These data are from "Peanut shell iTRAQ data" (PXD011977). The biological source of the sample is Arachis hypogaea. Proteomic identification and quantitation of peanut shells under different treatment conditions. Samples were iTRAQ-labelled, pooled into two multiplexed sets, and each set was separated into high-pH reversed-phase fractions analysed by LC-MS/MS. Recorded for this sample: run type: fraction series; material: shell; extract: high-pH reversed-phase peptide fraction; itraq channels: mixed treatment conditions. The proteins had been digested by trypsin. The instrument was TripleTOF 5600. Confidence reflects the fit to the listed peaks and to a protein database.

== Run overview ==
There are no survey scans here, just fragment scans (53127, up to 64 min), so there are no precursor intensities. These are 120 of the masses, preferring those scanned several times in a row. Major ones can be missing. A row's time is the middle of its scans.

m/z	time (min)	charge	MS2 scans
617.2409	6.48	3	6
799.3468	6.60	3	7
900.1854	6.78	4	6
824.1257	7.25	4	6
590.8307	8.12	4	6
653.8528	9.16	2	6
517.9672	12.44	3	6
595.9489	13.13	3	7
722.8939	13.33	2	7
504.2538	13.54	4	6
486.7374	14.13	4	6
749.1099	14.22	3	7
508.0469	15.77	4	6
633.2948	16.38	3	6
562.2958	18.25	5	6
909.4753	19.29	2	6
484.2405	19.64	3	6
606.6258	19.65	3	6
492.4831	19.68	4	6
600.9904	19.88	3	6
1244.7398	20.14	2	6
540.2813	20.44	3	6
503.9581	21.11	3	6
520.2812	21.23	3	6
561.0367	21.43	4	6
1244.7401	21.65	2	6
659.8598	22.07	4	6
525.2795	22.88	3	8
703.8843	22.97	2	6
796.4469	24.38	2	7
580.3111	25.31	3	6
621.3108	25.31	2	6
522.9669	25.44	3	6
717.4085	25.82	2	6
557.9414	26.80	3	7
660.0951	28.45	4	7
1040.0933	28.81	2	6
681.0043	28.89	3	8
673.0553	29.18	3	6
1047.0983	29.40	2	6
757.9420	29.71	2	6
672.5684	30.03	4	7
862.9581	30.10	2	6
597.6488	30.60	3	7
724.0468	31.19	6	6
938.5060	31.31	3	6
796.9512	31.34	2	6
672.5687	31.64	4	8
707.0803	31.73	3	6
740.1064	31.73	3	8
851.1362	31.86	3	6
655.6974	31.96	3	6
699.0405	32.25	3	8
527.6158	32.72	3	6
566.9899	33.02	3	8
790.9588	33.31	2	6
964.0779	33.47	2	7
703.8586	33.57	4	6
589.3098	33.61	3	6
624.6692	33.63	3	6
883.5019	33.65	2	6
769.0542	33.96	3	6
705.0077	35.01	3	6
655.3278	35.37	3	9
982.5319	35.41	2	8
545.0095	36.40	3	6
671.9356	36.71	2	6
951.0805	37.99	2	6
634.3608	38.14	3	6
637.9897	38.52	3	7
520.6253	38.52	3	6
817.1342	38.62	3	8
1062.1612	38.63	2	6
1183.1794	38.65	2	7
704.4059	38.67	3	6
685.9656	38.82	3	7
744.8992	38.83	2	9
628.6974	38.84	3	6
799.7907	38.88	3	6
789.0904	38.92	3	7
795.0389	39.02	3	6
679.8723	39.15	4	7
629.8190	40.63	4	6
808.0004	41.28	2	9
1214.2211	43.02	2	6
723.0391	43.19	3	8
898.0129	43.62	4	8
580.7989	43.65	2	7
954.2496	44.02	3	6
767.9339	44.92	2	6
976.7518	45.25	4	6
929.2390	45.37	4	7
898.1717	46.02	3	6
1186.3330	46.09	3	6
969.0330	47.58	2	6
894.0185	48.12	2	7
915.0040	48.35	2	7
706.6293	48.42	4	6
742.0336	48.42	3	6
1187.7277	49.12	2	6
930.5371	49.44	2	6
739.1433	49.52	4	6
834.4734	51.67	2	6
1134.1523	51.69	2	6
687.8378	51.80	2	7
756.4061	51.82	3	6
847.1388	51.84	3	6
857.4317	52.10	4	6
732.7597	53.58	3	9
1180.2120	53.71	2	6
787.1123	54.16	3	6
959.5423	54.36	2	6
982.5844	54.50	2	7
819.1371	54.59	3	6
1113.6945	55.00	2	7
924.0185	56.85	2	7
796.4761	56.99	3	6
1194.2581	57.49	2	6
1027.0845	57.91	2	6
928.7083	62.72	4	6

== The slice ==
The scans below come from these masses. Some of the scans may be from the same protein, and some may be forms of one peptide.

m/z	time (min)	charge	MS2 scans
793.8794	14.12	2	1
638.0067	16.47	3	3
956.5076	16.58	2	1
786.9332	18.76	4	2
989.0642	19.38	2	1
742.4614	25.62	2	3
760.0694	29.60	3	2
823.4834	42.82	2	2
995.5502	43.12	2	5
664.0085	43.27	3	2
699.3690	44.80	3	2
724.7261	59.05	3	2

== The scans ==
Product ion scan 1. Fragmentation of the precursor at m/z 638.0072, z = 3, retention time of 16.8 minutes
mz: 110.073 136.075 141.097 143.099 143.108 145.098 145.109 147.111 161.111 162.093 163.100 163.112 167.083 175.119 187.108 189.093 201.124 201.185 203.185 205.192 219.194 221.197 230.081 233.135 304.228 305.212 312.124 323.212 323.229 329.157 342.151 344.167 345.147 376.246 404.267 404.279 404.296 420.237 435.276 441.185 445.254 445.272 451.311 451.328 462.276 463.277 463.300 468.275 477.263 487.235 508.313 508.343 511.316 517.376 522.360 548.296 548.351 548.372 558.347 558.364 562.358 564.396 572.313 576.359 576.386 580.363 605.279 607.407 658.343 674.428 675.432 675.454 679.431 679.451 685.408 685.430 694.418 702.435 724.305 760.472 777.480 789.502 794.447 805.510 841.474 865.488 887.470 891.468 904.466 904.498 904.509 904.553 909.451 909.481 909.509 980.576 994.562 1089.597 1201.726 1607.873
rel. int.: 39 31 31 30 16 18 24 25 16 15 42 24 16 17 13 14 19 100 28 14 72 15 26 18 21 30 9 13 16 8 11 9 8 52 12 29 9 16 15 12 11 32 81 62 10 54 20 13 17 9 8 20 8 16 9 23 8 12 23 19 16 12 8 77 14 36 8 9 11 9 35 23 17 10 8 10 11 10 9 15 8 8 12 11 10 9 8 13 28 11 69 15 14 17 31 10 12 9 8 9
Peak assignments: 305.212 [whole tag], 376.246 [b1], 435.276 [a2], 445.272 [b2-H2O], 451.311 [y1], 463.277 [b2], 548.372 [a3], 558.364 [b3-H2O], 562.358 [y2-H2O], 576.359 [b3], 580.363 [y2], 675.432 [b4], 679.431 [y3], 794.447 [y4], 887.470 [b6-NH3], 891.468 [y5-H2O], 904.509 [b6], 909.481 [y5]
Sequence: [iTRAQ8plex]-ASLVNDVDDVEK[iTRAQ8plex]
Estimated confidence: confident, 99%
Protein: inorganic diphosphatase (Ahy_A02g005783, A0A445E8D9)

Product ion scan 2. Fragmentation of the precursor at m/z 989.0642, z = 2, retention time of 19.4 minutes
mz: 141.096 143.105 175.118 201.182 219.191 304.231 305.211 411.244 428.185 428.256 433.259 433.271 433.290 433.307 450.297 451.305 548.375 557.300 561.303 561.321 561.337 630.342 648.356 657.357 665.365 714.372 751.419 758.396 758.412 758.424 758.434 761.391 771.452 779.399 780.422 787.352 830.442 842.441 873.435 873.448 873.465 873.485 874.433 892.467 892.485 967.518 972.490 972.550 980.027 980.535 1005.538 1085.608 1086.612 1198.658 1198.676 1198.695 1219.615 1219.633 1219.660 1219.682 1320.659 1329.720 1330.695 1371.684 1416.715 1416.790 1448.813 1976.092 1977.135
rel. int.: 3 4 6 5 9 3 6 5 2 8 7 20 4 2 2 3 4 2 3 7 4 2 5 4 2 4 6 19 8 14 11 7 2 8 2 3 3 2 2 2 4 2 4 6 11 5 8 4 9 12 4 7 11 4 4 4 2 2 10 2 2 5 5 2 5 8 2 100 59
Peak assignments: 175.118 [y1], 305.211 [whole tag], 428.256 [y4], 433.271 [b1], 561.337 [b2], 630.342 [b3-H2O], 648.356 [b3], 657.357 [y6], 665.365 [y12 2+], 758.412 [y7], 761.391 [b4-H2O], 779.399 [b4], 873.448 [y8], 892.485 [b5], 980.027 [precursor-H2O 2+], 980.535 [precursor-NH3 2+], 1085.608 [y10], 1086.612 [b7-H2O], 1198.676 [y11], 1219.660 [b8], 1329.720 [y12]
Sequence: [iTRAQ8plex]-QQSMILVDTQTPGVR
Estimated confidence: confident, 99%
Protein: Acyl-CoA dehydrogenase IBR3 (Ahy_Scaffold6g108257, A0A444WQ05)

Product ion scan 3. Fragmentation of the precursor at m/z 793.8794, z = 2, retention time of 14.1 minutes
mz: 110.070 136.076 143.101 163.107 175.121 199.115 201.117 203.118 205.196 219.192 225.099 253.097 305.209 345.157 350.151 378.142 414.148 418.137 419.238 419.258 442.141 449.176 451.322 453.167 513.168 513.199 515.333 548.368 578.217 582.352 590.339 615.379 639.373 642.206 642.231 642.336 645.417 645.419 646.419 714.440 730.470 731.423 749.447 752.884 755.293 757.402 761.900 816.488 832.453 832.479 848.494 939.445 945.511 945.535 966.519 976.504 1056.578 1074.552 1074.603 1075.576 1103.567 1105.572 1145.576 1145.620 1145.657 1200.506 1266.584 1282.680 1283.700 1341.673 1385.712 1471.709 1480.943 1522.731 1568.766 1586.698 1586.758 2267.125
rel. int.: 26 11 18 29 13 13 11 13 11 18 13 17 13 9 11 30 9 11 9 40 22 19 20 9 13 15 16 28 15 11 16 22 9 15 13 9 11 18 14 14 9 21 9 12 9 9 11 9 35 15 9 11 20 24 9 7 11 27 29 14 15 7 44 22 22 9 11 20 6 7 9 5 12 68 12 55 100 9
Peak assignments: 110.070 [imm. H], 175.121 [y1], 378.142 [b3-CH4SO], 414.148 [a3], 442.141 [b3], 449.176 [b4-CH4SO], 513.168 [b4], 515.333 [y4], 642.231 [b5], 755.293 [b6], 832.453 [y7], 945.535 [y8], 1056.578 [y9-H2O], 1145.620 [y10], 1200.506 [b10], 1282.680 [y11], 1586.758 [precursor]
Sequence: [Acetyl]-M[Oxidation]DHAELTTDQVLR
Estimated confidence: confident, 99%
Protein: V-type proton ATPase subunit H (Ahy_B01g052559, A0A445APS4)

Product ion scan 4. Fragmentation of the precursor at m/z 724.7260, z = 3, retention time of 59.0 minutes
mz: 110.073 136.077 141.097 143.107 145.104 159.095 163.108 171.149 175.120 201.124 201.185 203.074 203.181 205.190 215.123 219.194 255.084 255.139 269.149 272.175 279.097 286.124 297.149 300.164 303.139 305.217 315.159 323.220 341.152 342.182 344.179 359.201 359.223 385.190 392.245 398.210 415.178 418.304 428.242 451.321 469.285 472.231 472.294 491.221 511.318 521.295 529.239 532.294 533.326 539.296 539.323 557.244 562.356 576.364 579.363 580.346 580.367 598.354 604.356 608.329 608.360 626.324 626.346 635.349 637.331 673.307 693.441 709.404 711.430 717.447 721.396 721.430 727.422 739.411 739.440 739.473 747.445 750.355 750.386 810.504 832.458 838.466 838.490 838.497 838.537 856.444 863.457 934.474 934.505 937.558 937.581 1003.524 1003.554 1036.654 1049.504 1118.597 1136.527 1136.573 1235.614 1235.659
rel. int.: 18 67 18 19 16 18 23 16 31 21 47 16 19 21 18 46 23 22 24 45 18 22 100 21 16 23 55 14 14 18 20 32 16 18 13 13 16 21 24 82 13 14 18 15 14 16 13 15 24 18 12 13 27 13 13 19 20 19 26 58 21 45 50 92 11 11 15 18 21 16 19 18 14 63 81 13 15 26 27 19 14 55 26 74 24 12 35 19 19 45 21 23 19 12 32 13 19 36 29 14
Peak assignments: 136.077 [imm. Y], 175.120 [y1], 272.175 [y2], 342.182 [y3-NH3], 359.201 [y3], 392.245 [b1], 472.294 [y4], 511.318 [a2], 521.295 [b2-H2O], 539.323 [b2], 598.354 [a3], 608.329 [b3-H2O], 626.346 [b3], 635.349 [y5], 721.430 [b4-H2O], 739.440 [b4], 750.386 [y6], 810.504 [a5], 838.497 [b5], 863.457 [y7], 934.505 [y8], 937.558 [b6], 1036.654 [b7], 1136.573 [y10], 1235.614 [y11]
Sequence: [iTRAQ8plex]-SFSLVVVSDALDYLSPR
Estimated confidence: confident, 99%
Protein: Uncharacterized protein (Ahy_B06g085880, A0A444YW22)

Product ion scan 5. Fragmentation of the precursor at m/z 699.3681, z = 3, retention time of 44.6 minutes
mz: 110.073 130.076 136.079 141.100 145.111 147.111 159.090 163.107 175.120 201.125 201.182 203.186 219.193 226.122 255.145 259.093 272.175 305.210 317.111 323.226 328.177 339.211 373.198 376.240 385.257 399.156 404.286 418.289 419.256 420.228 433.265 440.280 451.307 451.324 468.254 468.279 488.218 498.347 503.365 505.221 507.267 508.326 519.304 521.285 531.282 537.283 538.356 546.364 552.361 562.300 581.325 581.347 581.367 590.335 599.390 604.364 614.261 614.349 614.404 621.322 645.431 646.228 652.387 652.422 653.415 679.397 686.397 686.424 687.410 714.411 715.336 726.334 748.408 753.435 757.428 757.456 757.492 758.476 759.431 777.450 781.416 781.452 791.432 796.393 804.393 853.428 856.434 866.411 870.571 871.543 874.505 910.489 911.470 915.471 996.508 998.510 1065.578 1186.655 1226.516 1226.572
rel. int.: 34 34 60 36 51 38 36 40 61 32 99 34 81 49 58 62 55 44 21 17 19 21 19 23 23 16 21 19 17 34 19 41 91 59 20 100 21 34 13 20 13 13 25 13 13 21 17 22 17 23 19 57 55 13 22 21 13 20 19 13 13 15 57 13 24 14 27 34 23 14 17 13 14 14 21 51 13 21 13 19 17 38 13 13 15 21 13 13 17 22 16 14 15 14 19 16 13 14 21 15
Peak assignments: 136.079 [imm. Y], 175.120 [y1], 255.145 [y2-NH3], 272.175 [y2], 317.111 [int. SND], 385.257 [y3], 440.280 [a1], 468.279 [b1], 498.347 [y4], 581.367 [b2], 599.390 [y5], 652.387 [b3], 686.424 [y6], 757.456 [y7], 781.452 [b4], 910.489 [b5], 1186.655 [y11], 1226.572 [b8]
Sequence: [iTRAQ8plex]-YIAEESNDLASTLLPR
Estimated confidence: confident, 99%
Protein: Protein SGT1 homolog (Ahy_A05g024661, A0A445D6C3)

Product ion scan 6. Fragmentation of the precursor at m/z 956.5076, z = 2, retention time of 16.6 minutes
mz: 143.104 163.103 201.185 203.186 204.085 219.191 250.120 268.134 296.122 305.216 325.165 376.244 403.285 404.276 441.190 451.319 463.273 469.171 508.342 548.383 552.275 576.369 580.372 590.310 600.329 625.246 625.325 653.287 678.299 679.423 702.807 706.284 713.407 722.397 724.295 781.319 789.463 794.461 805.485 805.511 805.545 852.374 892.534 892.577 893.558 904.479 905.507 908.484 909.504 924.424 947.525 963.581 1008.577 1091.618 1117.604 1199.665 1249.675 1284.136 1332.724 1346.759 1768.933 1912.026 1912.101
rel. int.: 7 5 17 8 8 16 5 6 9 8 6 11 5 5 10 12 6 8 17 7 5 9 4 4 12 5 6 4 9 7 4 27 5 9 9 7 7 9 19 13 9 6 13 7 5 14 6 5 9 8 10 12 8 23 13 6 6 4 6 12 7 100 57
The same neutral mass as scan 1, in a different charge state and at about the same time. The peaks in common include scan 1's b1, b2, b3, y1, y2, y3 and y4.
Peak assignments: 376.244 [b1], 451.319 [y1], 463.273 [b2], 576.369 [b3], 580.372 [y2], 679.423 [y3], 789.463 [b5], 794.461 [y4], 947.525 [precursor-H2O 2+]
Sequence: [iTRAQ8plex]-ASLVNDVDDVEK[iTRAQ8plex]
Estimated confidence: probable, 90%
Protein: inorganic diphosphatase (Ahy_A02g005783, A0A445E8D9)

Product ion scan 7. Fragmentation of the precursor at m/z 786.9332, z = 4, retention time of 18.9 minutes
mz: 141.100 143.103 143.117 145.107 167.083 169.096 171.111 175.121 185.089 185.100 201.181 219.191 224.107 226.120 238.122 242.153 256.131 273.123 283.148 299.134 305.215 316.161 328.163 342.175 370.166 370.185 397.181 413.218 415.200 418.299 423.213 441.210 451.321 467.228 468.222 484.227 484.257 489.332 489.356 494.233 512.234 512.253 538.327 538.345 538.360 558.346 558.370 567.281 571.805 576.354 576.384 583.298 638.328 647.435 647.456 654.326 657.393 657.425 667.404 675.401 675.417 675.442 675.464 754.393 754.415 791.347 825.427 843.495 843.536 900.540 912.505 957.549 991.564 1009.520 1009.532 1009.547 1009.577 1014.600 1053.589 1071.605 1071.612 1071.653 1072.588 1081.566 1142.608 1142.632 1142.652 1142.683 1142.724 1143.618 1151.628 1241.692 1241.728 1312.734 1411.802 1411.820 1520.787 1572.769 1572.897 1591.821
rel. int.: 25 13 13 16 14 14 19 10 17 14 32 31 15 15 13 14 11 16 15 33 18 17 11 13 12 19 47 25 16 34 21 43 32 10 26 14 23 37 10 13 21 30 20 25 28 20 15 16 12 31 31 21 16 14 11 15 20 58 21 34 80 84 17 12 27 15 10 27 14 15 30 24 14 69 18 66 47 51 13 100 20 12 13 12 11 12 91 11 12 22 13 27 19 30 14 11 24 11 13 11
Peak assignments: 305.215 [whole tag], 451.321 [y1], 657.393 [y9 2+], 843.495 [y12-NH3 2+], 900.540 [y13 2+], 957.549 [y14 2+], 1312.734 [y21 2+], 1572.897 [y11-NH3]
Sequence: [iTRAQ8plex]-SEAINLDPSNPLLYADRAQAHIK[iTRAQ8plex]
Estimated confidence: unlikely, 25%
Lower-ranked matches: [iTRAQ8plex]-PFTGM[Oxidation]TISLMGRLSRTHHYWK[iTRAQ8plex] with an M+1 precursor (unlikely, 5%)
More than one peptide fits the precursor and some of the fragments.
Protein: Protein SGT1 homolog (Ahy_A05g024661, A0A445D6C3), if the peptide is right

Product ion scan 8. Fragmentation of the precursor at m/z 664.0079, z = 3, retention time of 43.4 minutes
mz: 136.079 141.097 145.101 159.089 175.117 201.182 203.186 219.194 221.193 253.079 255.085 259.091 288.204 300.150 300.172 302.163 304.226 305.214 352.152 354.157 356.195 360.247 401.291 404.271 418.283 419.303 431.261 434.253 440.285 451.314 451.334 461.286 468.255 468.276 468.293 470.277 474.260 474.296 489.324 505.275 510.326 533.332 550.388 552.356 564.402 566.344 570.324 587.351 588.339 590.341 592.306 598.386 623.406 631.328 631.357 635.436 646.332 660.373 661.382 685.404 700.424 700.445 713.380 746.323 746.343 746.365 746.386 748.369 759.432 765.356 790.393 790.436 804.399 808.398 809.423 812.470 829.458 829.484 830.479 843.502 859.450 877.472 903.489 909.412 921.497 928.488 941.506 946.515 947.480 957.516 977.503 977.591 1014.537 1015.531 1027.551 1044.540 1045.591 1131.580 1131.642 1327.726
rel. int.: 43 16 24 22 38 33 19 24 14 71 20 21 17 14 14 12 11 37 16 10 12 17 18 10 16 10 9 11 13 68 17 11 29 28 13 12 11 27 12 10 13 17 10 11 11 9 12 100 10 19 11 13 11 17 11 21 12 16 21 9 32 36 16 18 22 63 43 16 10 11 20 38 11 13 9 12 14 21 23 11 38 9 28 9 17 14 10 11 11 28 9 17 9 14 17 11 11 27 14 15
Peak assignments: 136.079 [imm. Y], 175.117 [y1], 288.204 [y2], 305.214 [whole tag], 401.291 [y3], 440.285 [a1], 468.276 [b1], 570.324 [y5-NH3], 587.351 [y5], 631.328 [b2], 700.445 [y6], 746.365 [b3], 829.484 [y7], 859.450 [b4], 928.488 [b5-H2O], 1027.551 [y9-NH3], 1131.580 [y10]
Sequence: [iTRAQ8plex]-YYDLSSQEIGELIR
Estimated confidence: confident, 99%
Protein: RNA helicase (Ahy_A02g005841, A0A445E8L3)

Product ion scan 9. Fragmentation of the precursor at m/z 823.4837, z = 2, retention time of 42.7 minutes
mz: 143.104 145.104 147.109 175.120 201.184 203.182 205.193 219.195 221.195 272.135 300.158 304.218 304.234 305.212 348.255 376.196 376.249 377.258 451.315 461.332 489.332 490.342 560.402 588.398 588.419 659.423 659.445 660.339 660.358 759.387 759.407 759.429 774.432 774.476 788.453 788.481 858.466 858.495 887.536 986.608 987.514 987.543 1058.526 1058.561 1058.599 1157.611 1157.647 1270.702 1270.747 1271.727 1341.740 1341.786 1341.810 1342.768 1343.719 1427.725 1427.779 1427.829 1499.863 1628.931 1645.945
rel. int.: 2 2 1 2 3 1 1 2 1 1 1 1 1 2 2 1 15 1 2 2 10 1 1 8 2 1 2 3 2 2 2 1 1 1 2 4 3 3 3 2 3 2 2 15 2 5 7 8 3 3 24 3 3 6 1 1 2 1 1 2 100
Peak assignments: 175.120 [y1], 272.135 [y2-NH3], 305.212 [whole tag], 348.255 [a1], 376.196 [y3], 376.249 [b1], 461.332 [a2], 489.332 [b2], 560.402 [a3], 588.398 [b3], 659.445 [b4], 660.339 [y6], 759.407 [y7], 788.481 [b5], 858.466 [y8], 887.536 [b6], 986.608 [b7], 987.514 [y9], 1058.561 [y10], 1157.611 [y11], 1270.702 [y12], 1270.747 [b10], 1645.945 [precursor]
Sequence: [iTRAQ8plex]-ALVAEVVGNLSNR
Estimated confidence: confident, 99%
Protein: RNA helicase (Ahy_A02g005841, A0A445E8L3)

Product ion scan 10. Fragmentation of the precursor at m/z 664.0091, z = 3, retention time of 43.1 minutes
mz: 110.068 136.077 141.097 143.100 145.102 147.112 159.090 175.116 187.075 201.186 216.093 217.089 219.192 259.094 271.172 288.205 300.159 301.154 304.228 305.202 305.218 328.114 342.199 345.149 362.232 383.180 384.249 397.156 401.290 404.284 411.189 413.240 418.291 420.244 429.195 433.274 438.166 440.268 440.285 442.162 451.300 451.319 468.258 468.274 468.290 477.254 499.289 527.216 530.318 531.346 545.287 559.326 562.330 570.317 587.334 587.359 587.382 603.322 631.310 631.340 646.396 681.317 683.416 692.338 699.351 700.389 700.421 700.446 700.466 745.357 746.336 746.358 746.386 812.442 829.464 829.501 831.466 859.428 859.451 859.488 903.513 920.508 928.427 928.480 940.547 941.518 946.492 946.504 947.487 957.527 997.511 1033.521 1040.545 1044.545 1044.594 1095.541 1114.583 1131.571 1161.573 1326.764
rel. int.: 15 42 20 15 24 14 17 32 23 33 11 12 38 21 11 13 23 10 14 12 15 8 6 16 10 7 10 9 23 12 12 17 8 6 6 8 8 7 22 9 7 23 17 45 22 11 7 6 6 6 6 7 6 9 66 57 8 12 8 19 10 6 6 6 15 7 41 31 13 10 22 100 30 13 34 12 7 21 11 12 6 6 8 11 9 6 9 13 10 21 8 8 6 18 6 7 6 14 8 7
The same precursor as scan 8 and at about the same time. Recurring here: scan 8's b2, b3, b4, y1, y2, y3, y5 and y6.
Peak assignments: 136.077 [imm. Y], 175.116 [y1], 271.172 [y2-NH3], 288.205 [y2], 401.290 [y3], 413.240 [int. IGEL], 440.285 [a1], 468.274 [b1], 570.317 [y5-NH3], 587.359 [y5], 631.340 [b2], 683.416 [y6-NH3], 700.446 [y6], 746.358 [b3], 812.442 [y7-NH3], 829.464 [y7], 859.451 [b4], 928.480 [b5-H2O], 946.492 [b5], 947.487 [b5 M+1], 957.527 [y8], 1033.521 [b6], 1114.583 [y10-NH3], 1161.573 [b7]
Sequence: [iTRAQ8plex]-YYDLSSQEIGELIR
Estimated confidence: confident, 99%
Protein: RNA helicase (Ahy_A02g005841, A0A445E8L3)

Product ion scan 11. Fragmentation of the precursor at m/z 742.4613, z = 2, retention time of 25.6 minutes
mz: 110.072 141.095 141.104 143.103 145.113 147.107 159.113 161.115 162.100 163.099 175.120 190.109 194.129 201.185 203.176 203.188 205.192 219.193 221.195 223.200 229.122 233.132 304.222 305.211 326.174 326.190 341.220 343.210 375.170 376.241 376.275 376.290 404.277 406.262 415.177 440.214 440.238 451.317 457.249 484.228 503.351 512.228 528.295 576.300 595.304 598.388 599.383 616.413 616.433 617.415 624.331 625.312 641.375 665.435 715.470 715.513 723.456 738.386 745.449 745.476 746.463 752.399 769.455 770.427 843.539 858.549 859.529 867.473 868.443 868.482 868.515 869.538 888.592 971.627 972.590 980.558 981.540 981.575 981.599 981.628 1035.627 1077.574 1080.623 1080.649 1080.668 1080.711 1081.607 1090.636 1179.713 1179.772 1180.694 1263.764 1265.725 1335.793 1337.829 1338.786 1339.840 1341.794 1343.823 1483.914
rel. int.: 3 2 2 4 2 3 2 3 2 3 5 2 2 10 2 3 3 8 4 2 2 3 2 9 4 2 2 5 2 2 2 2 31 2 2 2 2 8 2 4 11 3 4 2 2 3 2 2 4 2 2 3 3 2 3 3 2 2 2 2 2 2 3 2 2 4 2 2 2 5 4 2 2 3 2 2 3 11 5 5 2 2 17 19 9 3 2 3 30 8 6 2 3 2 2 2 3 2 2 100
Peak assignments: 175.120 [y1], 305.211 [whole tag], 341.220 [int. LVQ], 343.210 [y3], 376.290 [a1], 404.277 [b1], 457.249 [y4], 503.351 [b2], 528.295 [y5], 616.433 [b3], 641.375 [y6], 715.513 [b4], 752.399 [y7-NH3], 868.515 [y8], 981.575 [y9], 1080.649 [y10]
Sequence: [iTRAQ8plex]-VVLVQIANPAR
Estimated confidence: confident, 99%
Protein: alpha,alpha-trehalose-phosphate synthase (UDP-forming) (Ahy_A03g010784, A0A445DNG9)

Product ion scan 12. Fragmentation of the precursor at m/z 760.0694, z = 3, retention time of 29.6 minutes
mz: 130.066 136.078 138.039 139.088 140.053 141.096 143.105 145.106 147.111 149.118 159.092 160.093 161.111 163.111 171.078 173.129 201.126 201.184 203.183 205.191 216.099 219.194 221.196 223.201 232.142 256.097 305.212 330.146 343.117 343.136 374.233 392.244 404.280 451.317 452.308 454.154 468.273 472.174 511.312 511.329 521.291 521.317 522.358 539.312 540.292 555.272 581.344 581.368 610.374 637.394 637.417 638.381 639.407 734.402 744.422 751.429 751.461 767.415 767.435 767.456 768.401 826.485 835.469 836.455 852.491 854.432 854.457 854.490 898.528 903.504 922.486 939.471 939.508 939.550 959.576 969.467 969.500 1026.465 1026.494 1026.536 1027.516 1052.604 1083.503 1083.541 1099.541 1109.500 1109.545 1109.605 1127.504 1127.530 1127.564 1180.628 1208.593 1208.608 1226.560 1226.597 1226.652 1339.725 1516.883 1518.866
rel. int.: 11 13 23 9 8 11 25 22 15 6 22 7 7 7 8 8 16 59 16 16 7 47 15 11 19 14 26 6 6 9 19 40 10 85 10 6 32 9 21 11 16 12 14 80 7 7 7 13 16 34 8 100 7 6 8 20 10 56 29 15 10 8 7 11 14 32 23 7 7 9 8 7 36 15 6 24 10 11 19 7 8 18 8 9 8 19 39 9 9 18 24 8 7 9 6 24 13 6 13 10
Peak assignments: 159.092 [imm. W], 160.093 [imm. W M+1], 216.099 [int. TN], 305.212 [whole tag], 392.244 [b1], 451.317 [y1], 511.312 [a2], 539.312 [b2], 637.394 [y2], 638.381 [b3], 734.402 [y3-NH3], 751.429 [y3], 767.415 [b4], 835.469 [y4-NH3], 836.455 [b5-H2O], 852.491 [y4], 854.457 [b5], 922.486 [y5-NH3], 939.508 [y5], 969.467 [b6], 1026.494 [b7], 1052.604 [y6], 1109.545 [b8-H2O], 1127.564 [b8], 1208.608 [b9-H2O], 1226.597 [b9], 1339.725 [b10]
Sequence: [iTRAQ8plex]-SFVESN[Deamidated]GTVLSTNWK[iTRAQ8plex]
Estimated confidence: confident, 99%
Protein: Protein SGT1 homolog (Ahy_B05g073887, A0A444YXB6)

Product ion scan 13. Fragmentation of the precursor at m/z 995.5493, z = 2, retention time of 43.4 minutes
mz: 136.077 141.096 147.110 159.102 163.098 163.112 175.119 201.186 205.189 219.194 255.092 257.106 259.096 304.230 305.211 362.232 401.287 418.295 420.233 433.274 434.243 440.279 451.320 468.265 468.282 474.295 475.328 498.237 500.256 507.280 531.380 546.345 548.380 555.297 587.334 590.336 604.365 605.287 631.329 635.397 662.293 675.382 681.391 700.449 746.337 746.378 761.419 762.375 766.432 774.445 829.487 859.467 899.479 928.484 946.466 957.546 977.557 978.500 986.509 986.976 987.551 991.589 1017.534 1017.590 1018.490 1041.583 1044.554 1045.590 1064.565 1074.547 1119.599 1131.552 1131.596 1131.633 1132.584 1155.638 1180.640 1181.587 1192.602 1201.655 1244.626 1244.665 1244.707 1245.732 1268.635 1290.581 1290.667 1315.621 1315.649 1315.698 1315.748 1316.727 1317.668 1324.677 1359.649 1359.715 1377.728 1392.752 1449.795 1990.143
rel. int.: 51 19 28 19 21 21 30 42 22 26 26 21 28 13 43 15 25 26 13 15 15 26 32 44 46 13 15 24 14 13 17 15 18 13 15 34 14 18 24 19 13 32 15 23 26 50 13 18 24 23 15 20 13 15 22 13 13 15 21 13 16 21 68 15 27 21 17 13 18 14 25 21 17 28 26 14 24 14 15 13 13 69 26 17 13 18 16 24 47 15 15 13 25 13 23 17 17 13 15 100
The same neutral mass as scan 10, in a different charge state and at about the same time. Recurring here: scan 10's b1, b2, b4, y1, y3 and y8.
Peak assignments: 136.077 [imm. Y], 175.119 [y1], 305.211 [whole tag], 401.287 [y3], 440.279 [a1], 468.282 [b1], 631.329 [b2], 746.378 [b3], 829.487 [y7], 859.467 [b4], 928.484 [b5-H2O], 946.466 [b5], 957.546 [y8], 986.509 [precursor-H2O 2+], 1044.554 [y9], 1131.596 [y10], 1244.665 [y11], 1359.715 [y12]
Sequence: [iTRAQ8plex]-YYDLSSQEIGELIR
Estimated confidence: confident, 99%
Protein: RNA helicase (Ahy_A02g005841, A0A445E8L3)

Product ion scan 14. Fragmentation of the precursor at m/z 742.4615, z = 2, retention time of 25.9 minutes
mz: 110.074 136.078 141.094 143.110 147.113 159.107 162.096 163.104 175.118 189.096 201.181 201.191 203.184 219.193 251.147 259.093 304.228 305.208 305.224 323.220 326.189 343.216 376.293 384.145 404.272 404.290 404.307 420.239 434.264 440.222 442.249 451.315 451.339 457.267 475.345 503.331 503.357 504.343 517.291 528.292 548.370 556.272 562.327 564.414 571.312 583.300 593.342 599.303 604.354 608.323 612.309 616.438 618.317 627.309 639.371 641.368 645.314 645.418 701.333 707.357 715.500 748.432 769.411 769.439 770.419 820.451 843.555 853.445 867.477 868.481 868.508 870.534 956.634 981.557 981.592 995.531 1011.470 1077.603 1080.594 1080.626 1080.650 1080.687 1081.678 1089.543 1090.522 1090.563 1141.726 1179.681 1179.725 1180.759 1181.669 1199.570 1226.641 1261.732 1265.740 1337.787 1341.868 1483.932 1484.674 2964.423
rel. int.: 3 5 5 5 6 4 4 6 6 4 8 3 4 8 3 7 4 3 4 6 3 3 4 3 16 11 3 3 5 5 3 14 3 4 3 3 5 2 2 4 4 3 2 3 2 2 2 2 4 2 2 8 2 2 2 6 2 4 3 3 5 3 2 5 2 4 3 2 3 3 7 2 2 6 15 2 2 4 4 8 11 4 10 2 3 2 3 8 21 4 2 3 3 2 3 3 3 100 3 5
The same precursor as scan 11 and at about the same time. Recurring here: scan 11's b3, b4, y1, y5, y6, y8, y9 and y10.
Peak assignments: 175.118 [y1], 376.293 [a1], 440.222 [y4-NH3], 503.357 [b2], 528.292 [y5], 616.438 [b3], 641.368 [y6], 715.500 [b4], 769.439 [y7], 843.555 [b5], 868.508 [y8], 956.634 [b6], 981.592 [y9], 1080.650 [y10], 1141.726 [b8], 1483.932 [precursor]
Sequence: [iTRAQ8plex]-VVLVQIANPAR
Estimated confidence: confident, 99%
Protein: alpha,alpha-trehalose-phosphate synthase (UDP-forming) (Ahy_A03g010784, A0A445DNG9)

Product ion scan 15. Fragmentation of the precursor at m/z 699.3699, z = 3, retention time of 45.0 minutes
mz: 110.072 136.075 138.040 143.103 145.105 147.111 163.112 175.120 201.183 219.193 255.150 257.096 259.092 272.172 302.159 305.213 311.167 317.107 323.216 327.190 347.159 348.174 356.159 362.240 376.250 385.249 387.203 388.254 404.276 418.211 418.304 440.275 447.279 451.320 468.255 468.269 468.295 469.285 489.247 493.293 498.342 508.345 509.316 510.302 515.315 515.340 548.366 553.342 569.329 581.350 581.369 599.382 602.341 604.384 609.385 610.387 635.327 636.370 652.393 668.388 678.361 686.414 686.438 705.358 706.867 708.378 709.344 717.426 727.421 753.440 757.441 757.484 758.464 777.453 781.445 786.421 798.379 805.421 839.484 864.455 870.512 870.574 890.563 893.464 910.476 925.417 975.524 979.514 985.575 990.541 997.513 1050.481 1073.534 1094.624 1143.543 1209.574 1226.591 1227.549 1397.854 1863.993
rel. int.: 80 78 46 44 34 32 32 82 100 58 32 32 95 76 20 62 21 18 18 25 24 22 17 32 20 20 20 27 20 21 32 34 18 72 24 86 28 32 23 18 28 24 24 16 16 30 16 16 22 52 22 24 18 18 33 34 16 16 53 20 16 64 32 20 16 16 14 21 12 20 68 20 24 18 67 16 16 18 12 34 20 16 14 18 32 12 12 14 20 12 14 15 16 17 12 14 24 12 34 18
The same precursor as scan 5 and at about the same time. Shared peaks include scan 5's b5, b8, y1, y2, y3, y4, y5 and y6.
Peak assignments: 136.075 [imm. Y], 175.120 [y1], 255.150 [y2-NH3], 272.172 [y2], 305.213 [whole tag], 317.107 [int. SND], 385.249 [y3], 440.275 [a1], 468.269 [b1], 493.293 [y9 2+], 498.342 [y4], 581.369 [b2], 599.382 [y5], 652.393 [b3], 686.414 [y6], 781.445 [b4], 910.476 [b5], 979.514 [b6-H2O], 985.575 [y9], 997.513 [b6], 1209.574 [b8-NH3], 1226.591 [b8]
Sequence: [iTRAQ8plex]-YIAEESNDLASTLLPR
Estimated confidence: confident, 99%
Protein: Protein SGT1 homolog (Ahy_A05g024661, A0A445D6C3)

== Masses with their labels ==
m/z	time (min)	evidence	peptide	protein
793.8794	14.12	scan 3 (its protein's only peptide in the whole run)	[Acetyl]-M[Oxidation]DHAELTTDQVLR	V-type proton ATPase subunit H (A0A445APS4) (rests on one peptide)
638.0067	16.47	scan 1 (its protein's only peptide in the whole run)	[iTRAQ8plex]-ASLVNDVDDVEK[iTRAQ8plex]	inorganic diphosphatase (A0A445E8D9) (rests on one peptide)
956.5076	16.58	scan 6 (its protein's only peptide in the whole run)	[iTRAQ8plex]-ASLVNDVDDVEK[iTRAQ8plex]	inorganic diphosphatase (A0A445E8D9) (rests on one peptide)
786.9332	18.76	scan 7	[iTRAQ8plex]-SEAINLDPSNPLLYADRAQAHIK[iTRAQ8plex] (only a guess)	Protein SGT1 homolog (A0A445D6C3), if the peptide is right
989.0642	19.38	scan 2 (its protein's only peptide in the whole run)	[iTRAQ8plex]-QQSMILVDTQTPGVR	Acyl-CoA dehydrogenase IBR3 (A0A444WQ05) (rests on one peptide)
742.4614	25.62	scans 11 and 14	[iTRAQ8plex]-VVLVQIANPAR	alpha,alpha-trehalose-phosphate synthase (UDP-forming) (A0A445DNG9)
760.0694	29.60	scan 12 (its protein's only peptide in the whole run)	[iTRAQ8plex]-SFVESN[Deamidated]GTVLSTNWK[iTRAQ8plex]	Protein SGT1 homolog (A0A444YXB6) (rests on one peptide)
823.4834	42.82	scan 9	[iTRAQ8plex]-ALVAEVVGNLSNR	RNA helicase (A0A445E8L3)
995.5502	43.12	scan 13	[iTRAQ8plex]-YYDLSSQEIGELIR	RNA helicase (A0A445E8L3)
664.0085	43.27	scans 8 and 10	[iTRAQ8plex]-YYDLSSQEIGELIR	RNA helicase (A0A445E8L3)
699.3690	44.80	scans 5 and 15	[iTRAQ8plex]-YIAEESNDLASTLLPR	Protein SGT1 homolog (A0A445D6C3)
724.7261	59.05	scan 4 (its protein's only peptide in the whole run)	[iTRAQ8plex]-SFSLVVVSDALDYLSPR	Uncharacterized protein (A0A444YW22) (rests on one peptide)

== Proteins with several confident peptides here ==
- Scans 8, 9, 10 and 13: 2 peptides of RNA helicase (Ahy_A02g005841, A0A445E8L3). These scans cover residues 580-592 and 1260-1273 of its 2252 residues.